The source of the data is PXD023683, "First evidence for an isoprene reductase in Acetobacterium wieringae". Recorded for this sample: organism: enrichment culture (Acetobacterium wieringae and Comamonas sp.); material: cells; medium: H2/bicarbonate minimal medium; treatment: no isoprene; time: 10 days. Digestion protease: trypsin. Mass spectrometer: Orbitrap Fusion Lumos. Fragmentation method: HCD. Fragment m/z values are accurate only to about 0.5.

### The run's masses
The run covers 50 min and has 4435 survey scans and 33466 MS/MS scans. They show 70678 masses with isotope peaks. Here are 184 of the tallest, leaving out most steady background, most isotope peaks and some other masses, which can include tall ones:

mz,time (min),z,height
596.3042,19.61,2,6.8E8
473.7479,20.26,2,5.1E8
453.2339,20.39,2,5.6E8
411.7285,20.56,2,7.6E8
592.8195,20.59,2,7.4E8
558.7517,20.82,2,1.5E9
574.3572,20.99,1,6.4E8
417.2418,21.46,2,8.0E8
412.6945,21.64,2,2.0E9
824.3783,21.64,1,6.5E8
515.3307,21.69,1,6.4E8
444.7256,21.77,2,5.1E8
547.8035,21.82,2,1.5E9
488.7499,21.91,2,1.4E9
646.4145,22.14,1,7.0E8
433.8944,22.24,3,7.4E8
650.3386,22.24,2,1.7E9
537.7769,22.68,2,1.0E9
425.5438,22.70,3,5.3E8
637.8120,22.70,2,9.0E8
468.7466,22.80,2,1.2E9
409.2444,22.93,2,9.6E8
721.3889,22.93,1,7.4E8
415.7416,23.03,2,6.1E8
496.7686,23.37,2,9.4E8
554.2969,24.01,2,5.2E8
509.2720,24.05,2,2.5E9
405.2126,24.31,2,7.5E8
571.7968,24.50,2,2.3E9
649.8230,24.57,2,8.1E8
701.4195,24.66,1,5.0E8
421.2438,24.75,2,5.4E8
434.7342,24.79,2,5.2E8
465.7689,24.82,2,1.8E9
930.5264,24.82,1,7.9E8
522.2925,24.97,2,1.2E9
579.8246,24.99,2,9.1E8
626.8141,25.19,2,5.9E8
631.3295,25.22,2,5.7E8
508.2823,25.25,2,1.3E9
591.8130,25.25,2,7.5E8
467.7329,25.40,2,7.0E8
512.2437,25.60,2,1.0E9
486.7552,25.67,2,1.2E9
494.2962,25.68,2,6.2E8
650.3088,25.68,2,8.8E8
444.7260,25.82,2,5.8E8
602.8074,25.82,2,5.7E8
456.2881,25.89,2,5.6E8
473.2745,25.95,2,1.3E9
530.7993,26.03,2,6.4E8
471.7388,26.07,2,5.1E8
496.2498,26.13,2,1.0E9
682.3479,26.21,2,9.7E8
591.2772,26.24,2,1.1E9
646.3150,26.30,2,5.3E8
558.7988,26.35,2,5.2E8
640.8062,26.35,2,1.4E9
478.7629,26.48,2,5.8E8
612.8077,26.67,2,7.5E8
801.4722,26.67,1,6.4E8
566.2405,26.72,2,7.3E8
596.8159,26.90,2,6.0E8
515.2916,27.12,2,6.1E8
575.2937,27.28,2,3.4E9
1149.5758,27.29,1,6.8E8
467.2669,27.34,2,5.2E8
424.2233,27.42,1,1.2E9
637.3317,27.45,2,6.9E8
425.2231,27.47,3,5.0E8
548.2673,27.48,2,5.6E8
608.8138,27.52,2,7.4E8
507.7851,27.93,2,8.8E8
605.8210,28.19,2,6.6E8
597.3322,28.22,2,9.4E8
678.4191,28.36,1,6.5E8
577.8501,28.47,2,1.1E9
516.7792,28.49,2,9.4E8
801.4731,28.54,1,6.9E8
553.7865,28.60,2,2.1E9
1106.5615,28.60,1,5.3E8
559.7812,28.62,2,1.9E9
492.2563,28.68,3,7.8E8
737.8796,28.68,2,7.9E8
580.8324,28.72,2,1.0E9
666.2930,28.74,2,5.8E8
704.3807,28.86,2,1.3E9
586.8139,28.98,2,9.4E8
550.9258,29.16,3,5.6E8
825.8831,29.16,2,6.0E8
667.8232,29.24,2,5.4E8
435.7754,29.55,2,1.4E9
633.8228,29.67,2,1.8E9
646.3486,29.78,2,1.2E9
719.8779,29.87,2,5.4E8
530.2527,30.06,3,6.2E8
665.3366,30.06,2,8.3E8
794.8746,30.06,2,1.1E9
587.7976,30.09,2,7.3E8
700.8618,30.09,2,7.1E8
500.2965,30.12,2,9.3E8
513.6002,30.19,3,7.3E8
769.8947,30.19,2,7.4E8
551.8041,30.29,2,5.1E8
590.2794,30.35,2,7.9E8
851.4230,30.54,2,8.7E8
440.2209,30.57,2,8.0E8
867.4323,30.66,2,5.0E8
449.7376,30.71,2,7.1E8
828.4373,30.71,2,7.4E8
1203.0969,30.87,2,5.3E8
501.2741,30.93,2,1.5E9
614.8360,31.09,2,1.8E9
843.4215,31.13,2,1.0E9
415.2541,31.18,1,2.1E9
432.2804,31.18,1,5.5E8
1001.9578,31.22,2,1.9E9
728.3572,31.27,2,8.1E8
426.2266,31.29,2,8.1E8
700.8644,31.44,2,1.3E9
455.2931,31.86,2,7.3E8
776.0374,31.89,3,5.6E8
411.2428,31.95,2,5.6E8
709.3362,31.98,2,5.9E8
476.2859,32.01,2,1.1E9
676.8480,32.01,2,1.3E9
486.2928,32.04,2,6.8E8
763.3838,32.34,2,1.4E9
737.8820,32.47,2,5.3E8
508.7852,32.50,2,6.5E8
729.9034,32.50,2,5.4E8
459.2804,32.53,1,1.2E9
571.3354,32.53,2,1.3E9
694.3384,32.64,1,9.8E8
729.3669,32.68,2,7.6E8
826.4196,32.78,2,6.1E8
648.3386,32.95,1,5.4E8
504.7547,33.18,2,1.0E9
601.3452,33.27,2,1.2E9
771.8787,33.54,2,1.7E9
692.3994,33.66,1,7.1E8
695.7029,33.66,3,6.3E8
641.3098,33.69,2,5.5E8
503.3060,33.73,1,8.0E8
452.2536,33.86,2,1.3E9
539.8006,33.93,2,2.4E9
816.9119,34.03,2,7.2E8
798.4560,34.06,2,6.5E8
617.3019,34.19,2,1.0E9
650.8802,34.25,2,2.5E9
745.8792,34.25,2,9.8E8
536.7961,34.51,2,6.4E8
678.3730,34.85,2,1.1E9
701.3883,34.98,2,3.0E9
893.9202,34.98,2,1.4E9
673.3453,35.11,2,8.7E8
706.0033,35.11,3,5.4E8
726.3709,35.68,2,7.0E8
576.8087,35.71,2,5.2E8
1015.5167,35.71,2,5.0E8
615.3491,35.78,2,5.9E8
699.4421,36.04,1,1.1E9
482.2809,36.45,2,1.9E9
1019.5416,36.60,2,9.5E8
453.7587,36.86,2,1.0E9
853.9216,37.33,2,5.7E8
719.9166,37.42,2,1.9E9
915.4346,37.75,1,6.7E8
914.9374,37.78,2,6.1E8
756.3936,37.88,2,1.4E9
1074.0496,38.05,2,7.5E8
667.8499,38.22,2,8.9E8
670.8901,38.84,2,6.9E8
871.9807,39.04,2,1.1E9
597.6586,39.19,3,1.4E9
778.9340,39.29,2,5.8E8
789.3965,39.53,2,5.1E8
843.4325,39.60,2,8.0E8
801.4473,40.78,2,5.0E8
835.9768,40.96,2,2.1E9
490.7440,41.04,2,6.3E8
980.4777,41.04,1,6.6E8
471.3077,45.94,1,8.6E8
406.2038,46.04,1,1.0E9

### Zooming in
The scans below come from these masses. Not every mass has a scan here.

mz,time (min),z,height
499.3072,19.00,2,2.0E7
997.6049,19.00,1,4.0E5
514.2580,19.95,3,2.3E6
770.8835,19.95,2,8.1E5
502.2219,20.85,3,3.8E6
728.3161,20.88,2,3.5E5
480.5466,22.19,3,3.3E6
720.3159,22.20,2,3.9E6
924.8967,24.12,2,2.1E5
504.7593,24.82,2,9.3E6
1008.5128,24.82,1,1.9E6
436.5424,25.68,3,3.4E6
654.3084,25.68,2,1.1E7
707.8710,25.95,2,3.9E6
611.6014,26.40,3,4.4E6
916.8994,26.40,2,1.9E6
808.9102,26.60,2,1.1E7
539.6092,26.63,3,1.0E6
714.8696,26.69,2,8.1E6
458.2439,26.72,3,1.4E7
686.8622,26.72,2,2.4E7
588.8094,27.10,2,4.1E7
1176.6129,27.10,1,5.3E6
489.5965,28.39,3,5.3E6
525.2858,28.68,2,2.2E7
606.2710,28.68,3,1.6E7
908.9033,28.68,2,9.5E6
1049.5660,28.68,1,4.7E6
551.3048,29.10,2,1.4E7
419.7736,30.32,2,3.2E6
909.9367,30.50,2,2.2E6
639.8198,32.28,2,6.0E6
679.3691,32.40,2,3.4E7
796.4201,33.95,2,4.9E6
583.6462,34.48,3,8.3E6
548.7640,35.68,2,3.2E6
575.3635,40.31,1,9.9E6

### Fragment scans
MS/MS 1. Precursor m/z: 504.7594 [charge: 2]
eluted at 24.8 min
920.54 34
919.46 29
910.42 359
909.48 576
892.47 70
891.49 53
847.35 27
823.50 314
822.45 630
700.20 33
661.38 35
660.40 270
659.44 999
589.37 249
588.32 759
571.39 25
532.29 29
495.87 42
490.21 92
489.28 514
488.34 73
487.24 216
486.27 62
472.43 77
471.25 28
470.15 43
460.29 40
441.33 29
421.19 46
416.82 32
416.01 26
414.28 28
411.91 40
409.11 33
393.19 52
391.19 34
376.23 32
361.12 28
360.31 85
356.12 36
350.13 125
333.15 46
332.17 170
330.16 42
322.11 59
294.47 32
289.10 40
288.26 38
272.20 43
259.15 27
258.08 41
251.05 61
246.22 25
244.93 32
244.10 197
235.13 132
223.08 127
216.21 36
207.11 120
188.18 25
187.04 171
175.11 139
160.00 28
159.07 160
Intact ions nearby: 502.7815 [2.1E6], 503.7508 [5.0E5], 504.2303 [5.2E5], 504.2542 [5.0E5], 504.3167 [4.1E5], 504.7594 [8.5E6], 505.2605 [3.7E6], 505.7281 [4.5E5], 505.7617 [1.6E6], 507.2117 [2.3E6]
Assignments: [(175.11, "y(1)"), (246.22, "y(2)"), (360.31, "y(3)"), (489.28, "y(4)"), (588.32, "y(5)"), (659.44, "y(6)"), (822.45, "y(7)"), (909.48, "y(8)"), (187.04, "b(2)"), (350.13, "b(3)"), (421.19, "b(4)"), (571.39, "y(5)-NH3"), (891.49, "y(8)-H2O"), (892.47, "y(8)-NH3"), (332.17, "b(3)-H2O"), (159.07, "a(2)"), (322.11, "a(3)"), (361.12, "y(3) iso1"), (490.21, "y(4) iso1"), (589.37, "y(5) iso1"), (660.40, "y(6) iso1"), (823.50, "y(7) iso1"), (910.42, "y(8) iso1")]
First choice: VSYAVENAR
Confidence: near certain

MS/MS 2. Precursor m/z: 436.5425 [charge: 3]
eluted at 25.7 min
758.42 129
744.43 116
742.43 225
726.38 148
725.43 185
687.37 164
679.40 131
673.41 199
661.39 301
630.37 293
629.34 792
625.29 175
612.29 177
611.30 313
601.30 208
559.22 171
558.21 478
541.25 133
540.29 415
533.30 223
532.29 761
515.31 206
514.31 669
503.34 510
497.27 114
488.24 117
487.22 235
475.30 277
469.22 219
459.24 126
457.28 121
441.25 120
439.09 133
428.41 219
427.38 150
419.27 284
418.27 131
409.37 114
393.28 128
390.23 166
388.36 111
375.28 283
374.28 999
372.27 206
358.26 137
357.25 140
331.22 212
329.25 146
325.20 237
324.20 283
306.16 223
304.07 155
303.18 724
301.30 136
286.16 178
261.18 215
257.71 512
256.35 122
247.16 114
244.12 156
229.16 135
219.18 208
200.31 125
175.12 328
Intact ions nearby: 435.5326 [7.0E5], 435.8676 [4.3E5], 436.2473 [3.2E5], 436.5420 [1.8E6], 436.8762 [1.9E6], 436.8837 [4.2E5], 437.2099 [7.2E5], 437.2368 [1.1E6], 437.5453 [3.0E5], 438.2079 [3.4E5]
Assignments: [(175.12, "y(1)"), (303.18, "y(3)"), (374.28, "y(4)"), (475.30, "y(5)"), (532.29, "y(6)"), (679.40, "y(7)"), (324.20, "b(3)"), (487.22, "b(4)"), (244.12, "b(4)++"), (558.21, "b(5)"), (629.34, "b(6)"), (503.34, "b(10)++"), (229.16, "y(2)-NH3"), (286.16, "y(3)-NH3"), (357.25, "y(4)-NH3"), (457.28, "y(5)-H2O"), (469.22, "b(4)-H2O"), (540.29, "b(5)-H2O"), (611.30, "b(6)-H2O"), (306.16, "b(3)-H2O or b(6)-H2O++"), (375.28, "y(4) iso1"), (533.30, "y(6) iso1"), (541.25, "b(5)-H2O iso1"), (559.22, "b(5) iso1"), (630.37, "b(6) iso1")]
First choice: EGHYAAFGTAGAR
Confidence: near certain

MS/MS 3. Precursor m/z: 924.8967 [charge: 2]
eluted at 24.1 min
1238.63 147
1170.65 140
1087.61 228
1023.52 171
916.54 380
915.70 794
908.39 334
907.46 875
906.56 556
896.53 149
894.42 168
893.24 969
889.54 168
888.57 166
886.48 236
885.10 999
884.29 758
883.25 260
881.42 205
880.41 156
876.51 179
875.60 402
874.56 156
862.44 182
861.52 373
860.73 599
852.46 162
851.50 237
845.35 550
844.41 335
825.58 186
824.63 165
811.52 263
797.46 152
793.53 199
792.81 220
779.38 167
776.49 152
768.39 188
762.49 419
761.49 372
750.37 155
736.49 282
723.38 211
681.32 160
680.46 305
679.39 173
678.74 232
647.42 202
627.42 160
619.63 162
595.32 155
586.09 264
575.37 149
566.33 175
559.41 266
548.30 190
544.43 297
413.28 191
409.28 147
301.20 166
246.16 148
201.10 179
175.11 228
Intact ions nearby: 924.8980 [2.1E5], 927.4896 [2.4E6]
Assignments: [(175.11, "y(1)"), (246.16, "y(2)"), (544.43, "y(5)"), (915.70, "y(8)"), (1087.61, "y(10)"), (768.39, "y(14)++"), (889.54, "y(16)++"), (201.10, "b(2)"), (762.49, "b(7)"), (811.52, "y(7)-NH3")]
First choice: AEIDGEM[Oxidation]GDSHM[Oxidation]GLQAR
Confidence: near certain

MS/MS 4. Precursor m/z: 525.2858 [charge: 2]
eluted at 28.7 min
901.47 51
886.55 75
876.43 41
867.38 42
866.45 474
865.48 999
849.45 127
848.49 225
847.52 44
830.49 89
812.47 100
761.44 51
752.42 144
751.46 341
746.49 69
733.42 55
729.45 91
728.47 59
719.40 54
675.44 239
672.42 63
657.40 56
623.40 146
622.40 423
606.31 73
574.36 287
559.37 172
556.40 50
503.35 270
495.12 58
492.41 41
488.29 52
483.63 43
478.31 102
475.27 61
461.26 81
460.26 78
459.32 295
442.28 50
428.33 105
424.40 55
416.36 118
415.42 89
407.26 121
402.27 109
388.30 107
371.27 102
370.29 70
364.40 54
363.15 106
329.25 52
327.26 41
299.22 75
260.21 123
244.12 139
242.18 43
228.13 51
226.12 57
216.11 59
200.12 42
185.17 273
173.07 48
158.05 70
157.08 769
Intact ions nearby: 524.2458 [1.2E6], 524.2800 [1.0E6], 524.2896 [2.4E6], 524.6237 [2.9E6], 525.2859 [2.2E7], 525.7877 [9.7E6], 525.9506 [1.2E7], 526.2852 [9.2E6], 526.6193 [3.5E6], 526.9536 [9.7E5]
Assignments: [(260.21, "y(2)"), (388.30, "y(3)"), (459.32, "y(4)"), (622.40, "y(5)"), (751.46, "y(6)"), (865.48, "y(7)"), (185.17, "b(2)"), (299.22, "b(3)"), (428.33, "b(4)"), (242.18, "y(2)-H2O"), (370.29, "y(3)-H2O"), (371.27, "y(3)-NH3"), (442.28, "y(4)-NH3"), (733.42, "y(6)-H2O"), (847.52, "y(7)-H2O"), (848.49, "y(7)-NH3"), (574.36, "b(5)-NH3"), (886.55, "b(8)-NH3"), (157.08, "a(2)"), (460.26, "y(4) iso1"), (623.40, "y(5) iso1"), (752.42, "y(6) iso1"), (849.45, "y(7)-NH3 iso1"), (866.45, "y(7) iso1")]
First choice: ALNEYAQLK
Confidence: near certain

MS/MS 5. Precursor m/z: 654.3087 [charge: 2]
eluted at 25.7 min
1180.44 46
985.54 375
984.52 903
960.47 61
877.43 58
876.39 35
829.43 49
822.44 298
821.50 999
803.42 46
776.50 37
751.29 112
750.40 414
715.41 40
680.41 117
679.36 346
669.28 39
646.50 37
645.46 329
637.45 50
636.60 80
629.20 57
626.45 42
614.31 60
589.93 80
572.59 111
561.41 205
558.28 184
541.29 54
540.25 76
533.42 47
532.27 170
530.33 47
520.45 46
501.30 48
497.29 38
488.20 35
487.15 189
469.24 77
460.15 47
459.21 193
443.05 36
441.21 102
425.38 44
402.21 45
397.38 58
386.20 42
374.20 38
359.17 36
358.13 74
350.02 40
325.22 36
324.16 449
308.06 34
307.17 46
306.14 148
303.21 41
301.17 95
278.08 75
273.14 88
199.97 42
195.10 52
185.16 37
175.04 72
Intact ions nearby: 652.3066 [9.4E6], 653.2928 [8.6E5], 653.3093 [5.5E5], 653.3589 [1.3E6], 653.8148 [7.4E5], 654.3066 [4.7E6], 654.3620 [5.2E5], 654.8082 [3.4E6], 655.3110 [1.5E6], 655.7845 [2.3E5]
The same neutral mass as scan 2, in a different charge state and at about the same time. The peaks in common include scan 2's b(4), b(5), b(6), y(1), y(3), y(4), y(6) and y(7).
Assignments: [(175.04, "y(1)"), (303.21, "y(3)"), (374.20, "y(4)"), (532.27, "y(6)"), (679.36, "y(7)"), (750.40, "y(8)"), (821.50, "y(9)"), (984.52, "y(10)"), (561.41, "y(11)++"), (589.93, "y(12)++"), (324.16, "b(3)"), (487.15, "b(4)"), (558.28, "b(5)"), (629.20, "b(6)"), (776.50, "b(7)"), (803.42, "y(9)-H2O"), (306.14, "b(3)-H2O"), (469.24, "b(4)-H2O"), (540.25, "b(5)-H2O"), (459.21, "a(4)"), (530.33, "a(5)"), (645.46, "p-H2O++"), (488.20, "b(4) iso1"), (533.42, "y(6) iso1"), (680.41, "y(7) iso1"), (751.29, "y(8) iso1"), (822.44, "y(9) iso1"), (985.54, "y(10) iso1")]
First choice: EGHYAAFGTAGAR
Confidence: near certain

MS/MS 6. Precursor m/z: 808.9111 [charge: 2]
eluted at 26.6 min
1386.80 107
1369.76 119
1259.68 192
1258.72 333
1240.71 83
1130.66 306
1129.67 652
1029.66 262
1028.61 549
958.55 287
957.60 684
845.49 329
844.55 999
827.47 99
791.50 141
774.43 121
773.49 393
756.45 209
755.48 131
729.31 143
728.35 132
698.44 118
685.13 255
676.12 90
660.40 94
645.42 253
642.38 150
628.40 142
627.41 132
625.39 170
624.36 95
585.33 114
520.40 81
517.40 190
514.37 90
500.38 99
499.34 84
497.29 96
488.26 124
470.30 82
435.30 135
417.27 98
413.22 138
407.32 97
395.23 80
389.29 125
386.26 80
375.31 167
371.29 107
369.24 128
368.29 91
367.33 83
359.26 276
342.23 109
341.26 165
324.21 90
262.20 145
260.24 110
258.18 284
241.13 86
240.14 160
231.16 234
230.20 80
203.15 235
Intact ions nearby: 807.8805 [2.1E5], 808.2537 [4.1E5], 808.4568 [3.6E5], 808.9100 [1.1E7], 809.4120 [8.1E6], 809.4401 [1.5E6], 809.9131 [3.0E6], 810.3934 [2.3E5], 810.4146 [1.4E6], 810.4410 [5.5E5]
Assignments: [(260.24, "y(2)"), (389.29, "y(3)"), (517.40, "y(4)"), (645.42, "y(5)"), (773.49, "y(6)"), (844.55, "y(7)"), (957.60, "y(8)"), (1028.61, "y(9)"), (1129.67, "y(10)"), (1258.72, "y(11)"), (1386.80, "y(12)"), (231.16, "b(2)"), (359.26, "b(3)"), (488.26, "b(4)"), (660.40, "b(6)"), (371.29, "y(3)-H2O"), (499.34, "y(4)-H2O"), (500.38, "y(4)-NH3"), (627.41, "y(5)-H2O"), (628.40, "y(5)-NH3"), (1240.71, "y(11)-H2O"), (1369.76, "y(12)-NH3"), (341.26, "b(3)-H2O"), (642.38, "b(6)-H2O"), (203.15, "a(2)"), (470.30, "b(4)-H2O or y(8)-H2O++"), (755.48, "y(6)-H2O or b(7)-H2O"), (756.45, "b(7)-NH3 or y(6)-NH3"), (827.47, "b(8)-NH3 or y(7)-NH3"), (774.43, "y(6) iso1"), (845.49, "y(7) iso1"), (958.55, "y(8) iso1"), (1029.66, "y(9) iso1"), (1130.66, "y(10) iso1"), (1259.68, "y(11) iso1")]
First choice: TEQETALAQQQEIK
Confidence: near certain

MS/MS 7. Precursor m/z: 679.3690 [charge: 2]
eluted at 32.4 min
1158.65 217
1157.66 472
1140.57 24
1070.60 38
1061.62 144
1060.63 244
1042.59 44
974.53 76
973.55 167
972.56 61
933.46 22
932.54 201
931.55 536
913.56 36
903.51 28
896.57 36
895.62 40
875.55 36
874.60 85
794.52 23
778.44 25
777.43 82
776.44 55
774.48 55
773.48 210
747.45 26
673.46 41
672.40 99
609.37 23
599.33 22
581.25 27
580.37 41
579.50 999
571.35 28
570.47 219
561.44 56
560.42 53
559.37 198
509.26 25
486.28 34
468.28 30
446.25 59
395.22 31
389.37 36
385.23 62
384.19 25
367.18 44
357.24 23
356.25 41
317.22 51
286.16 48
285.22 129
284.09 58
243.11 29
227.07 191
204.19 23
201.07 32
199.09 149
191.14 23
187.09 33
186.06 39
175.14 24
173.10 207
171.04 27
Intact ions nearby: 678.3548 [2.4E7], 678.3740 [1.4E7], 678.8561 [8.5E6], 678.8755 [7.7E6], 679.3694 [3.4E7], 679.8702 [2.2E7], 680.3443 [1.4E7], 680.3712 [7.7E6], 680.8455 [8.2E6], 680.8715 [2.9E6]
Assignments: [(175.14, "y(1)"), (317.22, "y(3)"), (446.25, "y(4)"), (559.37, "y(5)"), (672.40, "y(6)"), (773.48, "y(7)"), (874.60, "y(8)"), (931.55, "y(9)"), (1060.63, "y(10)"), (1157.66, "y(11)"), (579.50, "y(11)++"), (201.07, "b(2)"), (913.56, "y(9)-H2O"), (1042.59, "y(10)-H2O"), (1140.57, "y(11)-NH3"), (570.47, "y(11)-H2O++"), (173.10, "a(2)"), (560.42, "y(5) iso1"), (673.46, "y(6) iso1"), (774.48, "y(7) iso1"), (875.55, "y(8) iso1"), (932.54, "y(9) iso1"), (1061.62, "y(10) iso1"), (1158.65, "y(11) iso1")]
First choice: TVPEGTTILEAAR
Confidence: near certain

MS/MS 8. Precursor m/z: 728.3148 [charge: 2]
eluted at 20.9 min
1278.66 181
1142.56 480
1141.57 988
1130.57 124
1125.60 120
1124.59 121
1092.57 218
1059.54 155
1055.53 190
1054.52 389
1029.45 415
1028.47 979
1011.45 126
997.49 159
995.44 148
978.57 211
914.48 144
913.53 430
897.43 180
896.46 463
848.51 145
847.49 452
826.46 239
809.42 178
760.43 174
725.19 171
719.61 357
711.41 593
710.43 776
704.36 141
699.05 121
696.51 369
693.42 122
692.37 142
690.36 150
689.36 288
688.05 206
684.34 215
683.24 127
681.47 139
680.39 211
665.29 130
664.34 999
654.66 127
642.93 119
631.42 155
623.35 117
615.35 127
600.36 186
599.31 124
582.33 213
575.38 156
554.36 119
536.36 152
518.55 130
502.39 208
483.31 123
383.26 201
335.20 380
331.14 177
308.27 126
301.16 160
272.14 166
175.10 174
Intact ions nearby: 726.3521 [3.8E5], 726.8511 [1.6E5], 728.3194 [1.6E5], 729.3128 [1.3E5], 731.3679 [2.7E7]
Assignments: [(175.10, "y(1)"), (502.39, "y(4)"), (631.42, "y(5)"), (760.43, "y(6)"), (847.49, "y(7)"), (978.57, "y(8)"), (1092.57, "y(9)"), (719.61, "p-H2O++"), (848.51, "y(7) iso1")]
First choice: M[Oxidation]SENMSEEAQKR
Confidence: very likely

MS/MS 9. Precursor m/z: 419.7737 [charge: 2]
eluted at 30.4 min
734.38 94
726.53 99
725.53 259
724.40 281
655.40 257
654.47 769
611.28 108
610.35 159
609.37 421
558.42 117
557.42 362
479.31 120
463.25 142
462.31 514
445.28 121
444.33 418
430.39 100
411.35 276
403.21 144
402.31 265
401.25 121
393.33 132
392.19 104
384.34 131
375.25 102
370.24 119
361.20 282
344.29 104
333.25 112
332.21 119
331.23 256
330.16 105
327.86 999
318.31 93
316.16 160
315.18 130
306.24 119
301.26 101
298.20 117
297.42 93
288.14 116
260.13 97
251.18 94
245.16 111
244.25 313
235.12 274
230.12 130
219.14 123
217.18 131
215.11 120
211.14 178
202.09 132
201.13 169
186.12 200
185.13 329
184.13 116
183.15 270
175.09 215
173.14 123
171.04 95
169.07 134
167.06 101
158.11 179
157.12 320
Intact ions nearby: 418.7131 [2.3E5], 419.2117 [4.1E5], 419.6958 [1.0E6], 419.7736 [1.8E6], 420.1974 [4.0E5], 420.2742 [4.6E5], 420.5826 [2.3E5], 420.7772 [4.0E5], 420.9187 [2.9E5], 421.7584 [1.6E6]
Assignments: [(244.25, "y(2)"), (331.23, "y(3)"), (444.33, "y(4)"), (557.42, "y(5)"), (654.47, "y(6)"), (327.86, "y(6)++"), (725.53, "y(7)"), (185.13, "b(2)"), (167.06, "b(2)-H2O"), (157.12, "a(2)"), (445.28, "y(4) iso1"), (558.42, "y(5) iso1"), (655.40, "y(6) iso1"), (726.53, "y(7) iso1")]
First choice: IAPLISPK
Confidence: very likely

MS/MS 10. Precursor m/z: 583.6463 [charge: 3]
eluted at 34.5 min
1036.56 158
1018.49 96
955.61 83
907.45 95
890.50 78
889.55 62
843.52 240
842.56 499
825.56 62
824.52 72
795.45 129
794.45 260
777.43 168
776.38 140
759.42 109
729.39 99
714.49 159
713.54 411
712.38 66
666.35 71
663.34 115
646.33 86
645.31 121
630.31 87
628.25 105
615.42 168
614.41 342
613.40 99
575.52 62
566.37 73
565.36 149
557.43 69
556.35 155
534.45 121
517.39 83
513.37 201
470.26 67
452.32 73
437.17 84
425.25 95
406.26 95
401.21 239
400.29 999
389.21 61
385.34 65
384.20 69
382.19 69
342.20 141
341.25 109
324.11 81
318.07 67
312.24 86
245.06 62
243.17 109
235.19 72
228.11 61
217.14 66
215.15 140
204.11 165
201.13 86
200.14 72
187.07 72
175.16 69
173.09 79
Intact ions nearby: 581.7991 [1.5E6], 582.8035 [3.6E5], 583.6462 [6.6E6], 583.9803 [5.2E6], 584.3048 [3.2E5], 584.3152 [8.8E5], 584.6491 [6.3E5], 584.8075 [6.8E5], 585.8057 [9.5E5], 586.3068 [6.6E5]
Assignments: [(204.11, "y(2)"), (400.29, "y(4)"), (513.37, "y(5)"), (614.41, "y(6)"), (713.54, "y(7)"), (842.56, "y(8)"), (955.61, "y(9)"), (663.34, "b(5)"), (794.45, "b(6)"), (907.45, "b(7)"), (1036.56, "b(8)"), (382.19, "y(4)-H2O"), (824.52, "y(8)-H2O"), (645.31, "b(5)-H2O"), (776.38, "b(6)-H2O"), (777.43, "b(6)-NH3"), (890.50, "b(7)-NH3"), (1018.49, "b(8)-H2O"), (666.35, "b(11)-H2O++"), (401.21, "y(4) iso1"), (615.42, "y(6) iso1"), (714.49, "y(7) iso1"), (795.45, "b(6) iso1"), (843.52, "y(8) iso1")]
First choice: EKNYQMLEVTIPVGK
Confidence: near certain

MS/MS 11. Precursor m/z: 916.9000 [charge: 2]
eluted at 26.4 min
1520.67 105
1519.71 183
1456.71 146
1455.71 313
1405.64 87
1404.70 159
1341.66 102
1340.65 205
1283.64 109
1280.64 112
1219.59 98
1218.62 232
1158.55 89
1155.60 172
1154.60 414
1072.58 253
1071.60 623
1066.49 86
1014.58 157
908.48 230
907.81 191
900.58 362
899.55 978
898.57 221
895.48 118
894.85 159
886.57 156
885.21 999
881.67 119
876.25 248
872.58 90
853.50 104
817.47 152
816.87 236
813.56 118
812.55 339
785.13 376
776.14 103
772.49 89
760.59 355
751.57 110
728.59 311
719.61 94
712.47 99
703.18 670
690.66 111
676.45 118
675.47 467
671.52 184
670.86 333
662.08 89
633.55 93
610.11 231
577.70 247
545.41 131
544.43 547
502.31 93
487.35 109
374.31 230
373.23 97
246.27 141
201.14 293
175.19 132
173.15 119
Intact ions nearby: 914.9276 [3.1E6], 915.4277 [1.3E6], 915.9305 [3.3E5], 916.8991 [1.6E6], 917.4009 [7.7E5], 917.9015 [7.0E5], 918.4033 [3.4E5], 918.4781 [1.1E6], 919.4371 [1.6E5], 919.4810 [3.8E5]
Compared with scan 3, this peptide measures about 15.99 Da lighter. The peaks in common include that scan's b(2), y(1), y(2) and y(5). Shifted by that mass, divided by the ion's charge: scan 3's y(8) to 899.55, y(10) to 1071.60, y(14)++ to 760.59, y(16)++ to 881.67.
Assignments: [(175.19, "y(1)"), (246.27, "y(2)"), (374.31, "y(3)"), (487.35, "y(4)"), (544.43, "y(5)"), (675.47, "y(6)"), (812.55, "y(7)"), (899.55, "y(8)"), (1014.58, "y(9)"), (1071.60, "y(10)"), (1218.62, "y(11)"), (610.11, "y(11)++"), (1404.70, "y(13)"), (703.18, "y(13)++"), (1519.71, "y(14)"), (760.59, "y(14)++"), (816.87, "y(15)++"), (881.67, "y(16)++"), (201.14, "b(2)"), (1158.55, "b(11)"), (751.57, "y(14)-H2O++"), (872.58, "y(16)-H2O++"), (173.15, "a(2)"), (907.81, "p-H2O++"), (545.41, "y(5) iso1"), (676.45, "y(6) iso1"), (813.56, "y(7) iso1"), (900.58, "y(8) iso1"), (1072.58, "y(10) iso1"), (1219.59, "y(11) iso1"), (1405.64, "y(13) iso1"), (1520.67, "y(14) iso1")]
First choice: AEIDGEM[Oxidation]GDSHMGLQAR
Confidence: near certain

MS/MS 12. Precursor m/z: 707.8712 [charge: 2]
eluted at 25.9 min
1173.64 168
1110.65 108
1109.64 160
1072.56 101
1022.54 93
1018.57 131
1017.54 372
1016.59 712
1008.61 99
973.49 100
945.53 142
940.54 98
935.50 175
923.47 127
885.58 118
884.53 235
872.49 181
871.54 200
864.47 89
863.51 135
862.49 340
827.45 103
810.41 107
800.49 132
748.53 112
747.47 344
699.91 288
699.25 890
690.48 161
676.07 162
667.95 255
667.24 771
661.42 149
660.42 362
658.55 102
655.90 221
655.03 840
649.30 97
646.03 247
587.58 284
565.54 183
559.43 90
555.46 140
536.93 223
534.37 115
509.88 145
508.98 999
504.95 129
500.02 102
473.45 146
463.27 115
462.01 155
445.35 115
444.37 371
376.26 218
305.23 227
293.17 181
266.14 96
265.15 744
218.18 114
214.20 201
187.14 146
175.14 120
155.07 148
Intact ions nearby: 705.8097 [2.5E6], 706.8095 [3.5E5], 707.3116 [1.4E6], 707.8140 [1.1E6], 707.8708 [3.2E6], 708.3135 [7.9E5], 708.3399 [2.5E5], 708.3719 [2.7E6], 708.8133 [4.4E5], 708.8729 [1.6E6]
Assignments: [(218.18, "y(2)"), (305.23, "y(3)"), (376.26, "y(4)"), (935.50, "y(9)"), (1072.56, "y(10)"), (536.93, "y(10)++"), (1173.64, "y(11)"), (587.58, "y(11)++"), (827.45, "b(7)"), (940.54, "b(8)"), (463.27, "b(4)-NH3"), (534.37, "b(5)-NH3"), (810.41, "b(7)-NH3"), (923.47, "b(8)-NH3"), (1022.54, "b(9)-NH3"), (214.20, "a(2)"), (699.25, "p-H2O++")]
First choice: QITHAM[Oxidation]ELVASAK
Confidence: near certain

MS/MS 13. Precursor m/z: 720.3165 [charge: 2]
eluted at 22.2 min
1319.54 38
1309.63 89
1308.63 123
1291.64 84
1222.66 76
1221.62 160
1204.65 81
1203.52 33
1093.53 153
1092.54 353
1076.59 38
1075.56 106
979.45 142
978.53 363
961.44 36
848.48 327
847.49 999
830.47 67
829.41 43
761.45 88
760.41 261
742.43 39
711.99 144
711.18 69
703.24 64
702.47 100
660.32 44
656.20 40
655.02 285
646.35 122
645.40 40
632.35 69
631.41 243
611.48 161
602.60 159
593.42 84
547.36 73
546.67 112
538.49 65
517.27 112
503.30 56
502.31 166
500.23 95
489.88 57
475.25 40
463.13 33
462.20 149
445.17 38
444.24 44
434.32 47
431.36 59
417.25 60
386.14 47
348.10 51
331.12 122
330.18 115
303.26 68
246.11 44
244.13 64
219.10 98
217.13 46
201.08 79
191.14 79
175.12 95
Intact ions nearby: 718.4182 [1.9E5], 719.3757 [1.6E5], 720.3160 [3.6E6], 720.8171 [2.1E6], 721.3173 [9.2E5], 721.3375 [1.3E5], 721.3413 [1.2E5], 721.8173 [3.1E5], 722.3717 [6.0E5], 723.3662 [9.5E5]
Compared with scan 8, the neutral mass is about 16.00 Da lighter. Recurring here: scan 8's y(1), y(4), y(5), y(6), y(7), y(8) and y(9).
Assignments: [(175.12, "y(1)"), (303.26, "y(2)"), (431.36, "y(3)"), (502.31, "y(4)"), (631.41, "y(5)"), (760.41, "y(6)"), (847.49, "y(7)"), (978.53, "y(8)"), (489.88, "y(8)++"), (1092.54, "y(9)"), (546.67, "y(9)++"), (1221.62, "y(10)"), (611.48, "y(10)++"), (1308.63, "y(11)"), (655.02, "y(11)++"), (219.10, "b(2)"), (348.10, "b(3)"), (462.20, "b(4)"), (593.42, "b(5)"), (742.43, "y(6)-H2O"), (829.41, "y(7)-H2O"), (830.47, "y(7)-NH3"), (961.44, "y(8)-NH3"), (1075.56, "y(9)-NH3"), (1203.52, "y(10)-H2O"), (1204.65, "y(10)-NH3"), (1291.64, "y(11)-NH3"), (201.08, "b(2)-H2O"), (330.18, "b(3)-H2O"), (331.12, "b(3)-NH3"), (444.24, "b(4)-H2O"), (191.14, "a(2)"), (434.32, "a(4)"), (463.13, "b(4) iso1"), (503.30, "y(4) iso1"), (632.35, "y(5) iso1"), (761.45, "y(6) iso1"), (848.48, "y(7) iso1"), (979.45, "y(8) iso1"), (1076.59, "y(9)-NH3 iso1"), (1093.53, "y(9) iso1"), (1222.66, "y(10) iso1"), (1309.63, "y(11) iso1")]
First choice: MSENMSEEAQKR
Confidence: near certain

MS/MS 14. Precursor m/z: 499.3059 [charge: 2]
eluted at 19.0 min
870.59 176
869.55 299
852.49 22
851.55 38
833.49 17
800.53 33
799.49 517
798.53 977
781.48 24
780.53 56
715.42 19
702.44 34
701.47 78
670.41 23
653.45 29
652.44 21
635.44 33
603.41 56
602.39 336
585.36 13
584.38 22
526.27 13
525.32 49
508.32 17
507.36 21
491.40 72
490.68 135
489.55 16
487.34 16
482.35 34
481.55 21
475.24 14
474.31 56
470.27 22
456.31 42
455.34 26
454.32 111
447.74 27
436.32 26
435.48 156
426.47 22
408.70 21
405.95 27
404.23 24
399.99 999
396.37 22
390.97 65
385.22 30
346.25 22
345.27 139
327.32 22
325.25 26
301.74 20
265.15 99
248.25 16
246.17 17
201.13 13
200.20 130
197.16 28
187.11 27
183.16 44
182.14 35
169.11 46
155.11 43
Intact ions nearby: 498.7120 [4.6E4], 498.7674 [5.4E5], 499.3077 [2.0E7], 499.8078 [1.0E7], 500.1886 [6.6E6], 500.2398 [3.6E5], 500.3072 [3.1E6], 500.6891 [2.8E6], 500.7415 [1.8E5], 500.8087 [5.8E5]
Assignments: [(248.25, "y(2)"), (345.27, "y(3)"), (474.31, "y(4)"), (602.39, "y(5)"), (301.74, "y(5)++"), (701.47, "y(6)"), (798.53, "y(7)"), (399.99, "y(7)++"), (869.55, "y(8)"), (435.48, "y(8)++"), (200.20, "b(2)"), (396.37, "b(4)"), (653.45, "b(6)"), (456.31, "y(4)-H2O"), (584.38, "y(5)-H2O"), (780.53, "y(7)-H2O"), (182.14, "b(2)-H2O"), (183.16, "b(2)-NH3"), (507.36, "b(5)-NH3"), (635.44, "b(6)-H2O"), (833.49, "b(8)-H2O"), (490.68, "p-H2O++"), (475.24, "y(4) iso1"), (603.41, "y(5) iso1"), (702.44, "y(6) iso1"), (799.49, "y(7) iso1"), (870.59, "y(8) iso1")]
First choice: KAPVKEPTK
Confidence: near certain

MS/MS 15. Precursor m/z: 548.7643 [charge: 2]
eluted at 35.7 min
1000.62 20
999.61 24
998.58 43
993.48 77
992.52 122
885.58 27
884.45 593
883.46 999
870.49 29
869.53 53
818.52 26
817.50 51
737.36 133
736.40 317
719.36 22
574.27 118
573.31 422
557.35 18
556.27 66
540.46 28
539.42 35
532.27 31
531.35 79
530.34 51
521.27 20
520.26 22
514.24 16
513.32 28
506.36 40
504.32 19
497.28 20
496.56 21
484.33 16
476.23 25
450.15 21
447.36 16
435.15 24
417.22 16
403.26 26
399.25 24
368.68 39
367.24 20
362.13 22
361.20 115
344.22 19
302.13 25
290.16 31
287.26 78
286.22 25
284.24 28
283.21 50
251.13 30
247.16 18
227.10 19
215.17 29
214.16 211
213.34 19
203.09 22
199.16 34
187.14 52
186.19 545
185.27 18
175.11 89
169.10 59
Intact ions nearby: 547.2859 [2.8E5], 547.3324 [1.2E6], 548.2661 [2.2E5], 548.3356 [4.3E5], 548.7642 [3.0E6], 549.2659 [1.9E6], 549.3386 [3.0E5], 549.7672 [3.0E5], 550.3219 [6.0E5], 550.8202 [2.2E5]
Assignments: [(175.11, "y(1)"), (290.16, "y(2)"), (476.23, "y(3)"), (573.31, "y(4)"), (287.26, "y(4)++"), (736.40, "y(5)"), (368.68, "y(5)++"), (883.46, "y(6)"), (214.16, "b(2)"), (361.20, "b(3)"), (556.27, "y(4)-NH3"), (719.36, "y(5)-NH3"), (344.22, "b(3)-NH3"), (506.36, "b(4)-H2O"), (186.19, "a(2)"), (362.13, "b(3) iso1"), (557.35, "y(4)-NH3 iso1"), (574.27, "y(4) iso1"), (737.36, "y(5) iso1"), (884.45, "y(6) iso1")]
First choice: NVFYPWDR
Confidence: near certain

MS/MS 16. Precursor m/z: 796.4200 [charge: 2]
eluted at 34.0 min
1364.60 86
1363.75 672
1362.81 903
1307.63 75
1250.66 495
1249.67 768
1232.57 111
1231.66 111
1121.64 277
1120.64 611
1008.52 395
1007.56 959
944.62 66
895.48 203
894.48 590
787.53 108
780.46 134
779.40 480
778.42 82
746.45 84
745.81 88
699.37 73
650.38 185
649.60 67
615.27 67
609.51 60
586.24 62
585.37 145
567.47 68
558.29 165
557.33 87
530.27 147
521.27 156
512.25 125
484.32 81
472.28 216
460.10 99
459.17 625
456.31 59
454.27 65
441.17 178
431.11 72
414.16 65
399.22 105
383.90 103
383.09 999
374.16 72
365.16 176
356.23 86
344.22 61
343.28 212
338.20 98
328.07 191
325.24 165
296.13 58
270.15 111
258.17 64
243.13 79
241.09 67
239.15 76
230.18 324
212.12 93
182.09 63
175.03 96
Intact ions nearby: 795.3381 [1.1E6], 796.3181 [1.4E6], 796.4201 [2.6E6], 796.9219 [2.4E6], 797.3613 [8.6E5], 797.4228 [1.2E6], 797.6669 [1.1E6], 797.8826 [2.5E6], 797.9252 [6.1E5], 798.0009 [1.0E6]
Assignments: [(175.03, "y(1)"), (374.16, "y(3)"), (521.27, "y(4)"), (650.38, "y(5)"), (779.40, "y(6)"), (894.48, "y(7)"), (1007.56, "y(8)"), (1120.64, "y(9)"), (1249.67, "y(10)"), (1362.81, "y(11)"), (230.18, "b(2)"), (343.28, "b(3)"), (472.28, "b(4)"), (585.37, "b(5)"), (356.23, "y(3)-H2O"), (1231.66, "y(10)-H2O"), (1232.57, "y(10)-NH3"), (212.12, "b(2)-H2O"), (325.24, "b(3)-H2O"), (454.27, "b(4)-H2O"), (567.47, "b(5)-H2O"), (557.33, "a(5)"), (787.53, "p-H2O++"), (586.24, "b(5) iso1"), (780.46, "y(6) iso1"), (895.48, "y(7) iso1"), (1008.52, "y(8) iso1"), (1121.64, "y(9) iso1"), (1250.66, "y(10) iso1"), (1363.75, "y(11) iso1")]
First choice: TKLEILDEEFQAR
Confidence: near certain

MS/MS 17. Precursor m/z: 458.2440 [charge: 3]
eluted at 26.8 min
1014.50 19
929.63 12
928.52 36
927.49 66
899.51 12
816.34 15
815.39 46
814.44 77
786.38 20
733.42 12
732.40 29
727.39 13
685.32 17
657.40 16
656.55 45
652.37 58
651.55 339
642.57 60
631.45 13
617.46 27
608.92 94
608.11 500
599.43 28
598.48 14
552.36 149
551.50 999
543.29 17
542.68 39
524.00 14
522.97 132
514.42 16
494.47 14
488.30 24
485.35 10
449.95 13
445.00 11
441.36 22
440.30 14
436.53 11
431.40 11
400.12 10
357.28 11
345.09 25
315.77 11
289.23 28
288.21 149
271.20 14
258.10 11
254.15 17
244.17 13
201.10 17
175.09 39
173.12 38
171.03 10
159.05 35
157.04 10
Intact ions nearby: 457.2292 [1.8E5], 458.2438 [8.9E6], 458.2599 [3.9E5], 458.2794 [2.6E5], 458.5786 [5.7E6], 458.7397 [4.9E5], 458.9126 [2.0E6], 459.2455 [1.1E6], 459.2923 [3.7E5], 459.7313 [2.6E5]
Assignments: [(175.09, "y(1)"), (288.21, "y(2)"), (488.30, "y(4)"), (617.46, "y(5)"), (732.40, "y(6)"), (522.97, "y(9)++"), (551.50, "y(10)++"), (608.11, "y(11)++"), (651.55, "y(12)++"), (159.05, "b(2)"), (642.57, "y(12)-H2O++"), (733.42, "y(6) iso1")]
First choice: ASLGGVRDEAEIR
Confidence: near certain

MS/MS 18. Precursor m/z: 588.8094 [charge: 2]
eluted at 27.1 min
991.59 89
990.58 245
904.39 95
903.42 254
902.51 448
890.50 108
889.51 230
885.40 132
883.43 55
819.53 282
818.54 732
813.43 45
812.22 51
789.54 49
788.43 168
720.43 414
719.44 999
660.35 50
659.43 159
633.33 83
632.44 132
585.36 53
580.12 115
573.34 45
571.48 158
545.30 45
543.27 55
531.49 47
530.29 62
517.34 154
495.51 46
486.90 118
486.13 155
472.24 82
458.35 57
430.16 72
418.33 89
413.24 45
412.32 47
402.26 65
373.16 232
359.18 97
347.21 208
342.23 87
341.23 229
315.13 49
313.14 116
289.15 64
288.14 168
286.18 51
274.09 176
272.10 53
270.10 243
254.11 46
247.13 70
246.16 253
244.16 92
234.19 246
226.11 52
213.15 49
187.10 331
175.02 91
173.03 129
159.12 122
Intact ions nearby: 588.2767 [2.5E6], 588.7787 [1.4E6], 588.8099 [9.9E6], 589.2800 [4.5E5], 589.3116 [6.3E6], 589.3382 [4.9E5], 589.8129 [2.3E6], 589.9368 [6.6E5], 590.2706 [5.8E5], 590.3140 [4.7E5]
Assignments: [(234.19, "y(2)"), (347.21, "y(3)"), (418.33, "y(4)"), (517.34, "y(5)"), (632.44, "y(6)"), (719.44, "y(7)"), (818.54, "y(8)"), (889.51, "y(9)"), (990.58, "y(10)"), (187.10, "b(2)"), (288.14, "b(3)"), (359.18, "b(4)"), (458.35, "b(5)"), (545.30, "b(6)"), (660.35, "b(7)"), (270.10, "b(3)-H2O"), (341.23, "b(4)-H2O"), (159.12, "a(2)"), (430.16, "a(5)"), (580.12, "p-H2O++"), (720.43, "y(7) iso1"), (819.53, "y(8) iso1"), (890.50, "y(9) iso1"), (991.59, "y(10) iso1")]
First choice: GETAVSDVAISK
Confidence: near certain

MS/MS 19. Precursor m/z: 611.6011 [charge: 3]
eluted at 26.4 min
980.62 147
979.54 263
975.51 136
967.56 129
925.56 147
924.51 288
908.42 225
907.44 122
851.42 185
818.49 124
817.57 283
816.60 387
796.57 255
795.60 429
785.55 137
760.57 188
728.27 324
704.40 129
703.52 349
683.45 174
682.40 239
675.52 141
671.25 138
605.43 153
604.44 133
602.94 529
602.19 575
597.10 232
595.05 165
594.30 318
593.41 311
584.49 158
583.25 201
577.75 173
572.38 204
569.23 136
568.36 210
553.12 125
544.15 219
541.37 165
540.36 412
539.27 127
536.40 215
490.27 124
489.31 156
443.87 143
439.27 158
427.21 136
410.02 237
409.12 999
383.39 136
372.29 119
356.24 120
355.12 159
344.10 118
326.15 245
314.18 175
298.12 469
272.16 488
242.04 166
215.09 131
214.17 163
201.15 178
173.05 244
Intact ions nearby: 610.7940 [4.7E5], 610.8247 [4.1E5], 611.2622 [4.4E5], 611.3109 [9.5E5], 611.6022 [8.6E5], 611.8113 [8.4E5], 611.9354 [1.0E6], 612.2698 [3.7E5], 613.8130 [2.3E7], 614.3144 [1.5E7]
Same neutral mass as scan 11, in a different charge state and at about the same time. The peaks in common include that scan's b(2), y(5), y(6), y(14)++ and y(15)++.
Assignments: [(544.15, "y(5)"), (675.52, "y(6)"), (536.40, "y(10)++"), (760.57, "y(14)++"), (816.60, "y(15)++"), (201.15, "b(2)"), (314.18, "b(3)"), (173.05, "a(2)")]
First choice: AEIDGEM[Oxidation]GDSHMGLQAR
Confidence: likely
Other possibilities: AEIDGEMGDSHM[Oxidation]GLQAR [long shot]
Positional isomers that this scan does not fully resolve.

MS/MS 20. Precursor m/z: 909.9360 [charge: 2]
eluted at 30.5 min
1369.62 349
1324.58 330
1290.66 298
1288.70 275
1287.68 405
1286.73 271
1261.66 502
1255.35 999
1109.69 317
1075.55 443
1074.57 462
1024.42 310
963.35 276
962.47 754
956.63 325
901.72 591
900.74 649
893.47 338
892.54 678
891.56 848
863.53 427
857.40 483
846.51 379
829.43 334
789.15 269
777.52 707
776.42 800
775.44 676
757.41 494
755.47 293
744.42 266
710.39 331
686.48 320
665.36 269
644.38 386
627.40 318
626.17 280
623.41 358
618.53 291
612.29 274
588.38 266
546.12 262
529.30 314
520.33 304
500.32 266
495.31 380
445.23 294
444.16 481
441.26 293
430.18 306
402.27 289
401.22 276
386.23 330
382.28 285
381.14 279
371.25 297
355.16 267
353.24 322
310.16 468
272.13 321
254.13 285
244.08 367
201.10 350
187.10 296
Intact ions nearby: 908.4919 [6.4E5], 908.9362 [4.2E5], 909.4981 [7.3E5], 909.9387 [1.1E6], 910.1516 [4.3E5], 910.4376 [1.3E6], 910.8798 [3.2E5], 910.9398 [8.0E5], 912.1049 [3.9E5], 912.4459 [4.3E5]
Assignments: [(310.16, "y(2)"), (381.14, "y(3)"), (495.31, "y(4)"), (623.41, "y(6)"), (710.39, "y(7)"), (857.40, "y(8)"), (956.63, "y(9)"), (1290.66, "y(12)"), (529.30, "b(5)"), (863.53, "b(8)"), (962.47, "b(9)"), (1109.69, "b(10)"), (1324.58, "b(13)"), (755.47, "b(15)++"), (626.17, "b(6)-NH3"), (386.23, "a(4)"), (900.74, "p-H2O++"), (963.35, "b(9) iso1")]
First choice: KGDLDNGYVFSGANAYK
Confidence: near certain

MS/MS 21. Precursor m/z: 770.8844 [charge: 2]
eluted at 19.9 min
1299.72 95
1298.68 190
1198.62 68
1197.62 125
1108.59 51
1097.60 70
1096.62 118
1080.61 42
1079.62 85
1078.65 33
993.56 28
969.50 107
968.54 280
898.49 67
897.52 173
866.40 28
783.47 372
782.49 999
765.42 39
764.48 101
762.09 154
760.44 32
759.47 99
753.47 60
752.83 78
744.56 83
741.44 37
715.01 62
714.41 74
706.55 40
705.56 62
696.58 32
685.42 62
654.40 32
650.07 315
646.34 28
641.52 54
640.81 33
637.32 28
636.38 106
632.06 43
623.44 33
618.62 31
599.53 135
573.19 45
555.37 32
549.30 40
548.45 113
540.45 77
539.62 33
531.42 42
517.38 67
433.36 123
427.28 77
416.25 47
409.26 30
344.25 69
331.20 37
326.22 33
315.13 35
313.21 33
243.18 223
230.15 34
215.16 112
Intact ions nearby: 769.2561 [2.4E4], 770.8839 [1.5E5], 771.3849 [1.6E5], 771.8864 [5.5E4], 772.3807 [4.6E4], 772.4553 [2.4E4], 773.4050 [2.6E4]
Assignments: [(433.36, "y(4)"), (548.45, "y(5)"), (685.42, "y(6)"), (782.49, "y(7)"), (897.52, "y(8)"), (968.54, "y(9)"), (1096.62, "y(10)"), (1197.62, "y(11)"), (599.53, "y(11)++"), (1298.68, "y(12)"), (650.07, "y(12)++"), (714.41, "y(13)++"), (243.18, "b(2)"), (344.25, "b(3)"), (759.47, "b(7)"), (993.56, "b(9)"), (1108.59, "b(10)"), (416.25, "y(4)-NH3"), (531.42, "y(5)-NH3"), (764.48, "y(7)-H2O"), (1078.65, "y(10)-H2O"), (1079.62, "y(10)-NH3"), (326.22, "b(3)-H2O"), (427.28, "b(4)-H2O"), (555.37, "b(5)-H2O"), (741.44, "b(7)-H2O"), (215.16, "a(2)"), (762.09, "p-H2O++"), (549.30, "y(5) iso1"), (760.44, "b(7) iso1"), (783.47, "y(7) iso1"), (898.49, "y(8) iso1"), (969.50, "y(9) iso1"), (1097.60, "y(10) iso1"), (1198.62, "y(11) iso1"), (1299.72, "y(12) iso1")]
First choice: IETTQADPHDGTKK
Confidence: near certain

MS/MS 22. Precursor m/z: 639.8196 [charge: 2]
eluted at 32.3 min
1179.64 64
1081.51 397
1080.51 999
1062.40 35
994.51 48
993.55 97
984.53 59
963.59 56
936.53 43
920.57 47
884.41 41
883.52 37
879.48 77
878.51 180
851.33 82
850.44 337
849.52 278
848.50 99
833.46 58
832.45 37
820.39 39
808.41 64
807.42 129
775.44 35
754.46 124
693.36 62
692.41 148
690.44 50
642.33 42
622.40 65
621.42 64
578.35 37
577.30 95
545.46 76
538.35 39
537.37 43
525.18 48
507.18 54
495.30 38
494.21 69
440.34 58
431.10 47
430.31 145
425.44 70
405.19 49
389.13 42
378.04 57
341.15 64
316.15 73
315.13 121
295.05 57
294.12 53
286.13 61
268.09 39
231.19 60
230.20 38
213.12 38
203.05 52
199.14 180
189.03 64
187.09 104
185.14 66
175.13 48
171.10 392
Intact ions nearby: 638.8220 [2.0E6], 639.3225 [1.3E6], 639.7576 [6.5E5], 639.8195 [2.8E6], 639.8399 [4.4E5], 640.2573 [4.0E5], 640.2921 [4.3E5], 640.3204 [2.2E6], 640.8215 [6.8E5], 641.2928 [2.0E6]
Assignments: [(175.13, "y(1)"), (430.31, "y(4)"), (545.46, "y(5)"), (692.41, "y(6)"), (807.42, "y(7)"), (878.51, "y(8)"), (993.55, "y(9)"), (1080.51, "y(10)"), (1179.64, "y(11)"), (199.14, "b(2)"), (286.13, "b(3)"), (849.52, "b(8)"), (920.57, "b(9)"), (171.10, "a(2)"), (693.36, "y(6) iso1"), (808.41, "y(7) iso1"), (879.48, "y(8) iso1"), (994.51, "y(9) iso1"), (1081.51, "y(10) iso1")]
First choice: VVSDADFDAALR
Confidence: near certain

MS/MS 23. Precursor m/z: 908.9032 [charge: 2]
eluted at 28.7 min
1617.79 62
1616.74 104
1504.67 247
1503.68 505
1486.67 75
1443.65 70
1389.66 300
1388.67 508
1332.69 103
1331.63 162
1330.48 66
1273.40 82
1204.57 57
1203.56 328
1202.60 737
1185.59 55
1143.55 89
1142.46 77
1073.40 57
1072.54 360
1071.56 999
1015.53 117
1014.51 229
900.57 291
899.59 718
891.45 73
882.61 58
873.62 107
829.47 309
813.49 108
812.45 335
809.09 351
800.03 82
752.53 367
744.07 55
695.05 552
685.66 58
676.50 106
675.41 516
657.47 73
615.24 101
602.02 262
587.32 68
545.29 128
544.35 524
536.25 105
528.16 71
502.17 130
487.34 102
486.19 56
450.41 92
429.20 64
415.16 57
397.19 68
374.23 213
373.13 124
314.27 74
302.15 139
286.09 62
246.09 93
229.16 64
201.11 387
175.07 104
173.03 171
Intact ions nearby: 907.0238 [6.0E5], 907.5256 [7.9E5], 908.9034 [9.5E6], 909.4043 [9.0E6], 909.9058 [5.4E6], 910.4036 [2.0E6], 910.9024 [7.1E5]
Against scan 11, the neutral mass is about 15.99 Da lighter. Recurring here: scan 11's y(3), y(4), y(5), y(6), y(7), y(8), y(9) and y(10). Shifted by that mass, divided by the ion's charge: that scan's b(11) to 1142.46, y(11) to 1202.60, y(11)++ to 602.02, y(13) to 1388.67, y(13)++ to 695.05.
Assignments: [(175.07, "y(1)"), (246.09, "y(2)"), (374.23, "y(3)"), (487.34, "y(4)"), (544.35, "y(5)"), (675.41, "y(6)"), (812.45, "y(7)"), (899.59, "y(8)"), (450.41, "y(8)++"), (1014.51, "y(9)"), (1071.56, "y(10)"), (536.25, "y(10)++"), (1202.60, "y(11)"), (602.02, "y(11)++"), (1331.63, "y(12)"), (1388.67, "y(13)"), (695.05, "y(13)++"), (1503.68, "y(14)"), (752.53, "y(14)++"), (1616.74, "y(15)"), (809.09, "y(15)++"), (873.62, "y(16)++"), (201.11, "b(2)"), (314.27, "b(3)"), (429.20, "b(4)"), (486.19, "b(5)"), (615.24, "b(6)"), (1142.46, "b(11)"), (1273.40, "b(12)"), (1330.48, "b(13)"), (1443.65, "b(14)"), (229.16, "y(2)-NH3"), (882.61, "y(8)-NH3"), (1185.59, "y(11)-NH3"), (1486.67, "y(14)-NH3"), (800.03, "y(15)-H2O++"), (173.03, "a(2)"), (286.09, "a(3)"), (587.32, "a(6)"), (545.29, "y(5) iso1"), (676.50, "y(6) iso1"), (813.49, "y(7) iso1"), (900.57, "y(8) iso1"), (1015.53, "y(9) iso1"), (1072.54, "y(10) iso1"), (1203.56, "y(11) iso1"), (1332.69, "y(12) iso1"), (1389.66, "y(13) iso1"), (1504.67, "y(14) iso1"), (1617.79, "y(15) iso1")]
First choice: AEIDGEMGDSHMGLQAR
Confidence: near certain

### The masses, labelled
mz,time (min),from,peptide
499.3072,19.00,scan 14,KAPVKEPTK
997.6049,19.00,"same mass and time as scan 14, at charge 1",KAPVKEPTK
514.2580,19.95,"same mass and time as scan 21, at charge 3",IETTQADPHDGTKK
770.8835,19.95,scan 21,IETTQADPHDGTKK
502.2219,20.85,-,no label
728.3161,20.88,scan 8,M[Oxidation]SENMSEEAQKR
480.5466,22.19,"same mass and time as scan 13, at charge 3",MSENMSEEAQKR
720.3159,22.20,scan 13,MSENMSEEAQKR
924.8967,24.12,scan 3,AEIDGEM[Oxidation]GDSHM[Oxidation]GLQAR
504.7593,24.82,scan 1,VSYAVENAR
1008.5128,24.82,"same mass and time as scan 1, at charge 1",VSYAVENAR
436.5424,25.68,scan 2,EGHYAAFGTAGAR
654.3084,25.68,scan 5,EGHYAAFGTAGAR
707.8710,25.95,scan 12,QITHAM[Oxidation]ELVASAK
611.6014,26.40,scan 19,AEIDGEM[Oxidation]GDSHMGLQAR (site uncertain)
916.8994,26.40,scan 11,AEIDGEM[Oxidation]GDSHMGLQAR
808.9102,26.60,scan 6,TEQETALAQQQEIK
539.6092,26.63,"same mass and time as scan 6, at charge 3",TEQETALAQQQEIK
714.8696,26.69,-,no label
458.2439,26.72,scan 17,ASLGGVRDEAEIR
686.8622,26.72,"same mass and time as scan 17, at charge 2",ASLGGVRDEAEIR
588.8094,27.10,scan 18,GETAVSDVAISK
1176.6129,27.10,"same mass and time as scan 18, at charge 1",GETAVSDVAISK
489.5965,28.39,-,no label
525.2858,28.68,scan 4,ALNEYAQLK
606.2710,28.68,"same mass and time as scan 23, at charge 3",AEIDGEMGDSHMGLQAR
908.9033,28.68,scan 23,AEIDGEMGDSHMGLQAR
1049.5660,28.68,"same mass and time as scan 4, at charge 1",ALNEYAQLK
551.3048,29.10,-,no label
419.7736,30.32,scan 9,IAPLISPK
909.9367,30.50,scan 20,KGDLDNGYVFSGANAYK
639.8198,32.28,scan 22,VVSDADFDAALR
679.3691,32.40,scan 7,TVPEGTTILEAAR
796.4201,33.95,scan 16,TKLEILDEEFQAR
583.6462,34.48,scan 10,EKNYQMLEVTIPVGK
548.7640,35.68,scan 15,NVFYPWDR
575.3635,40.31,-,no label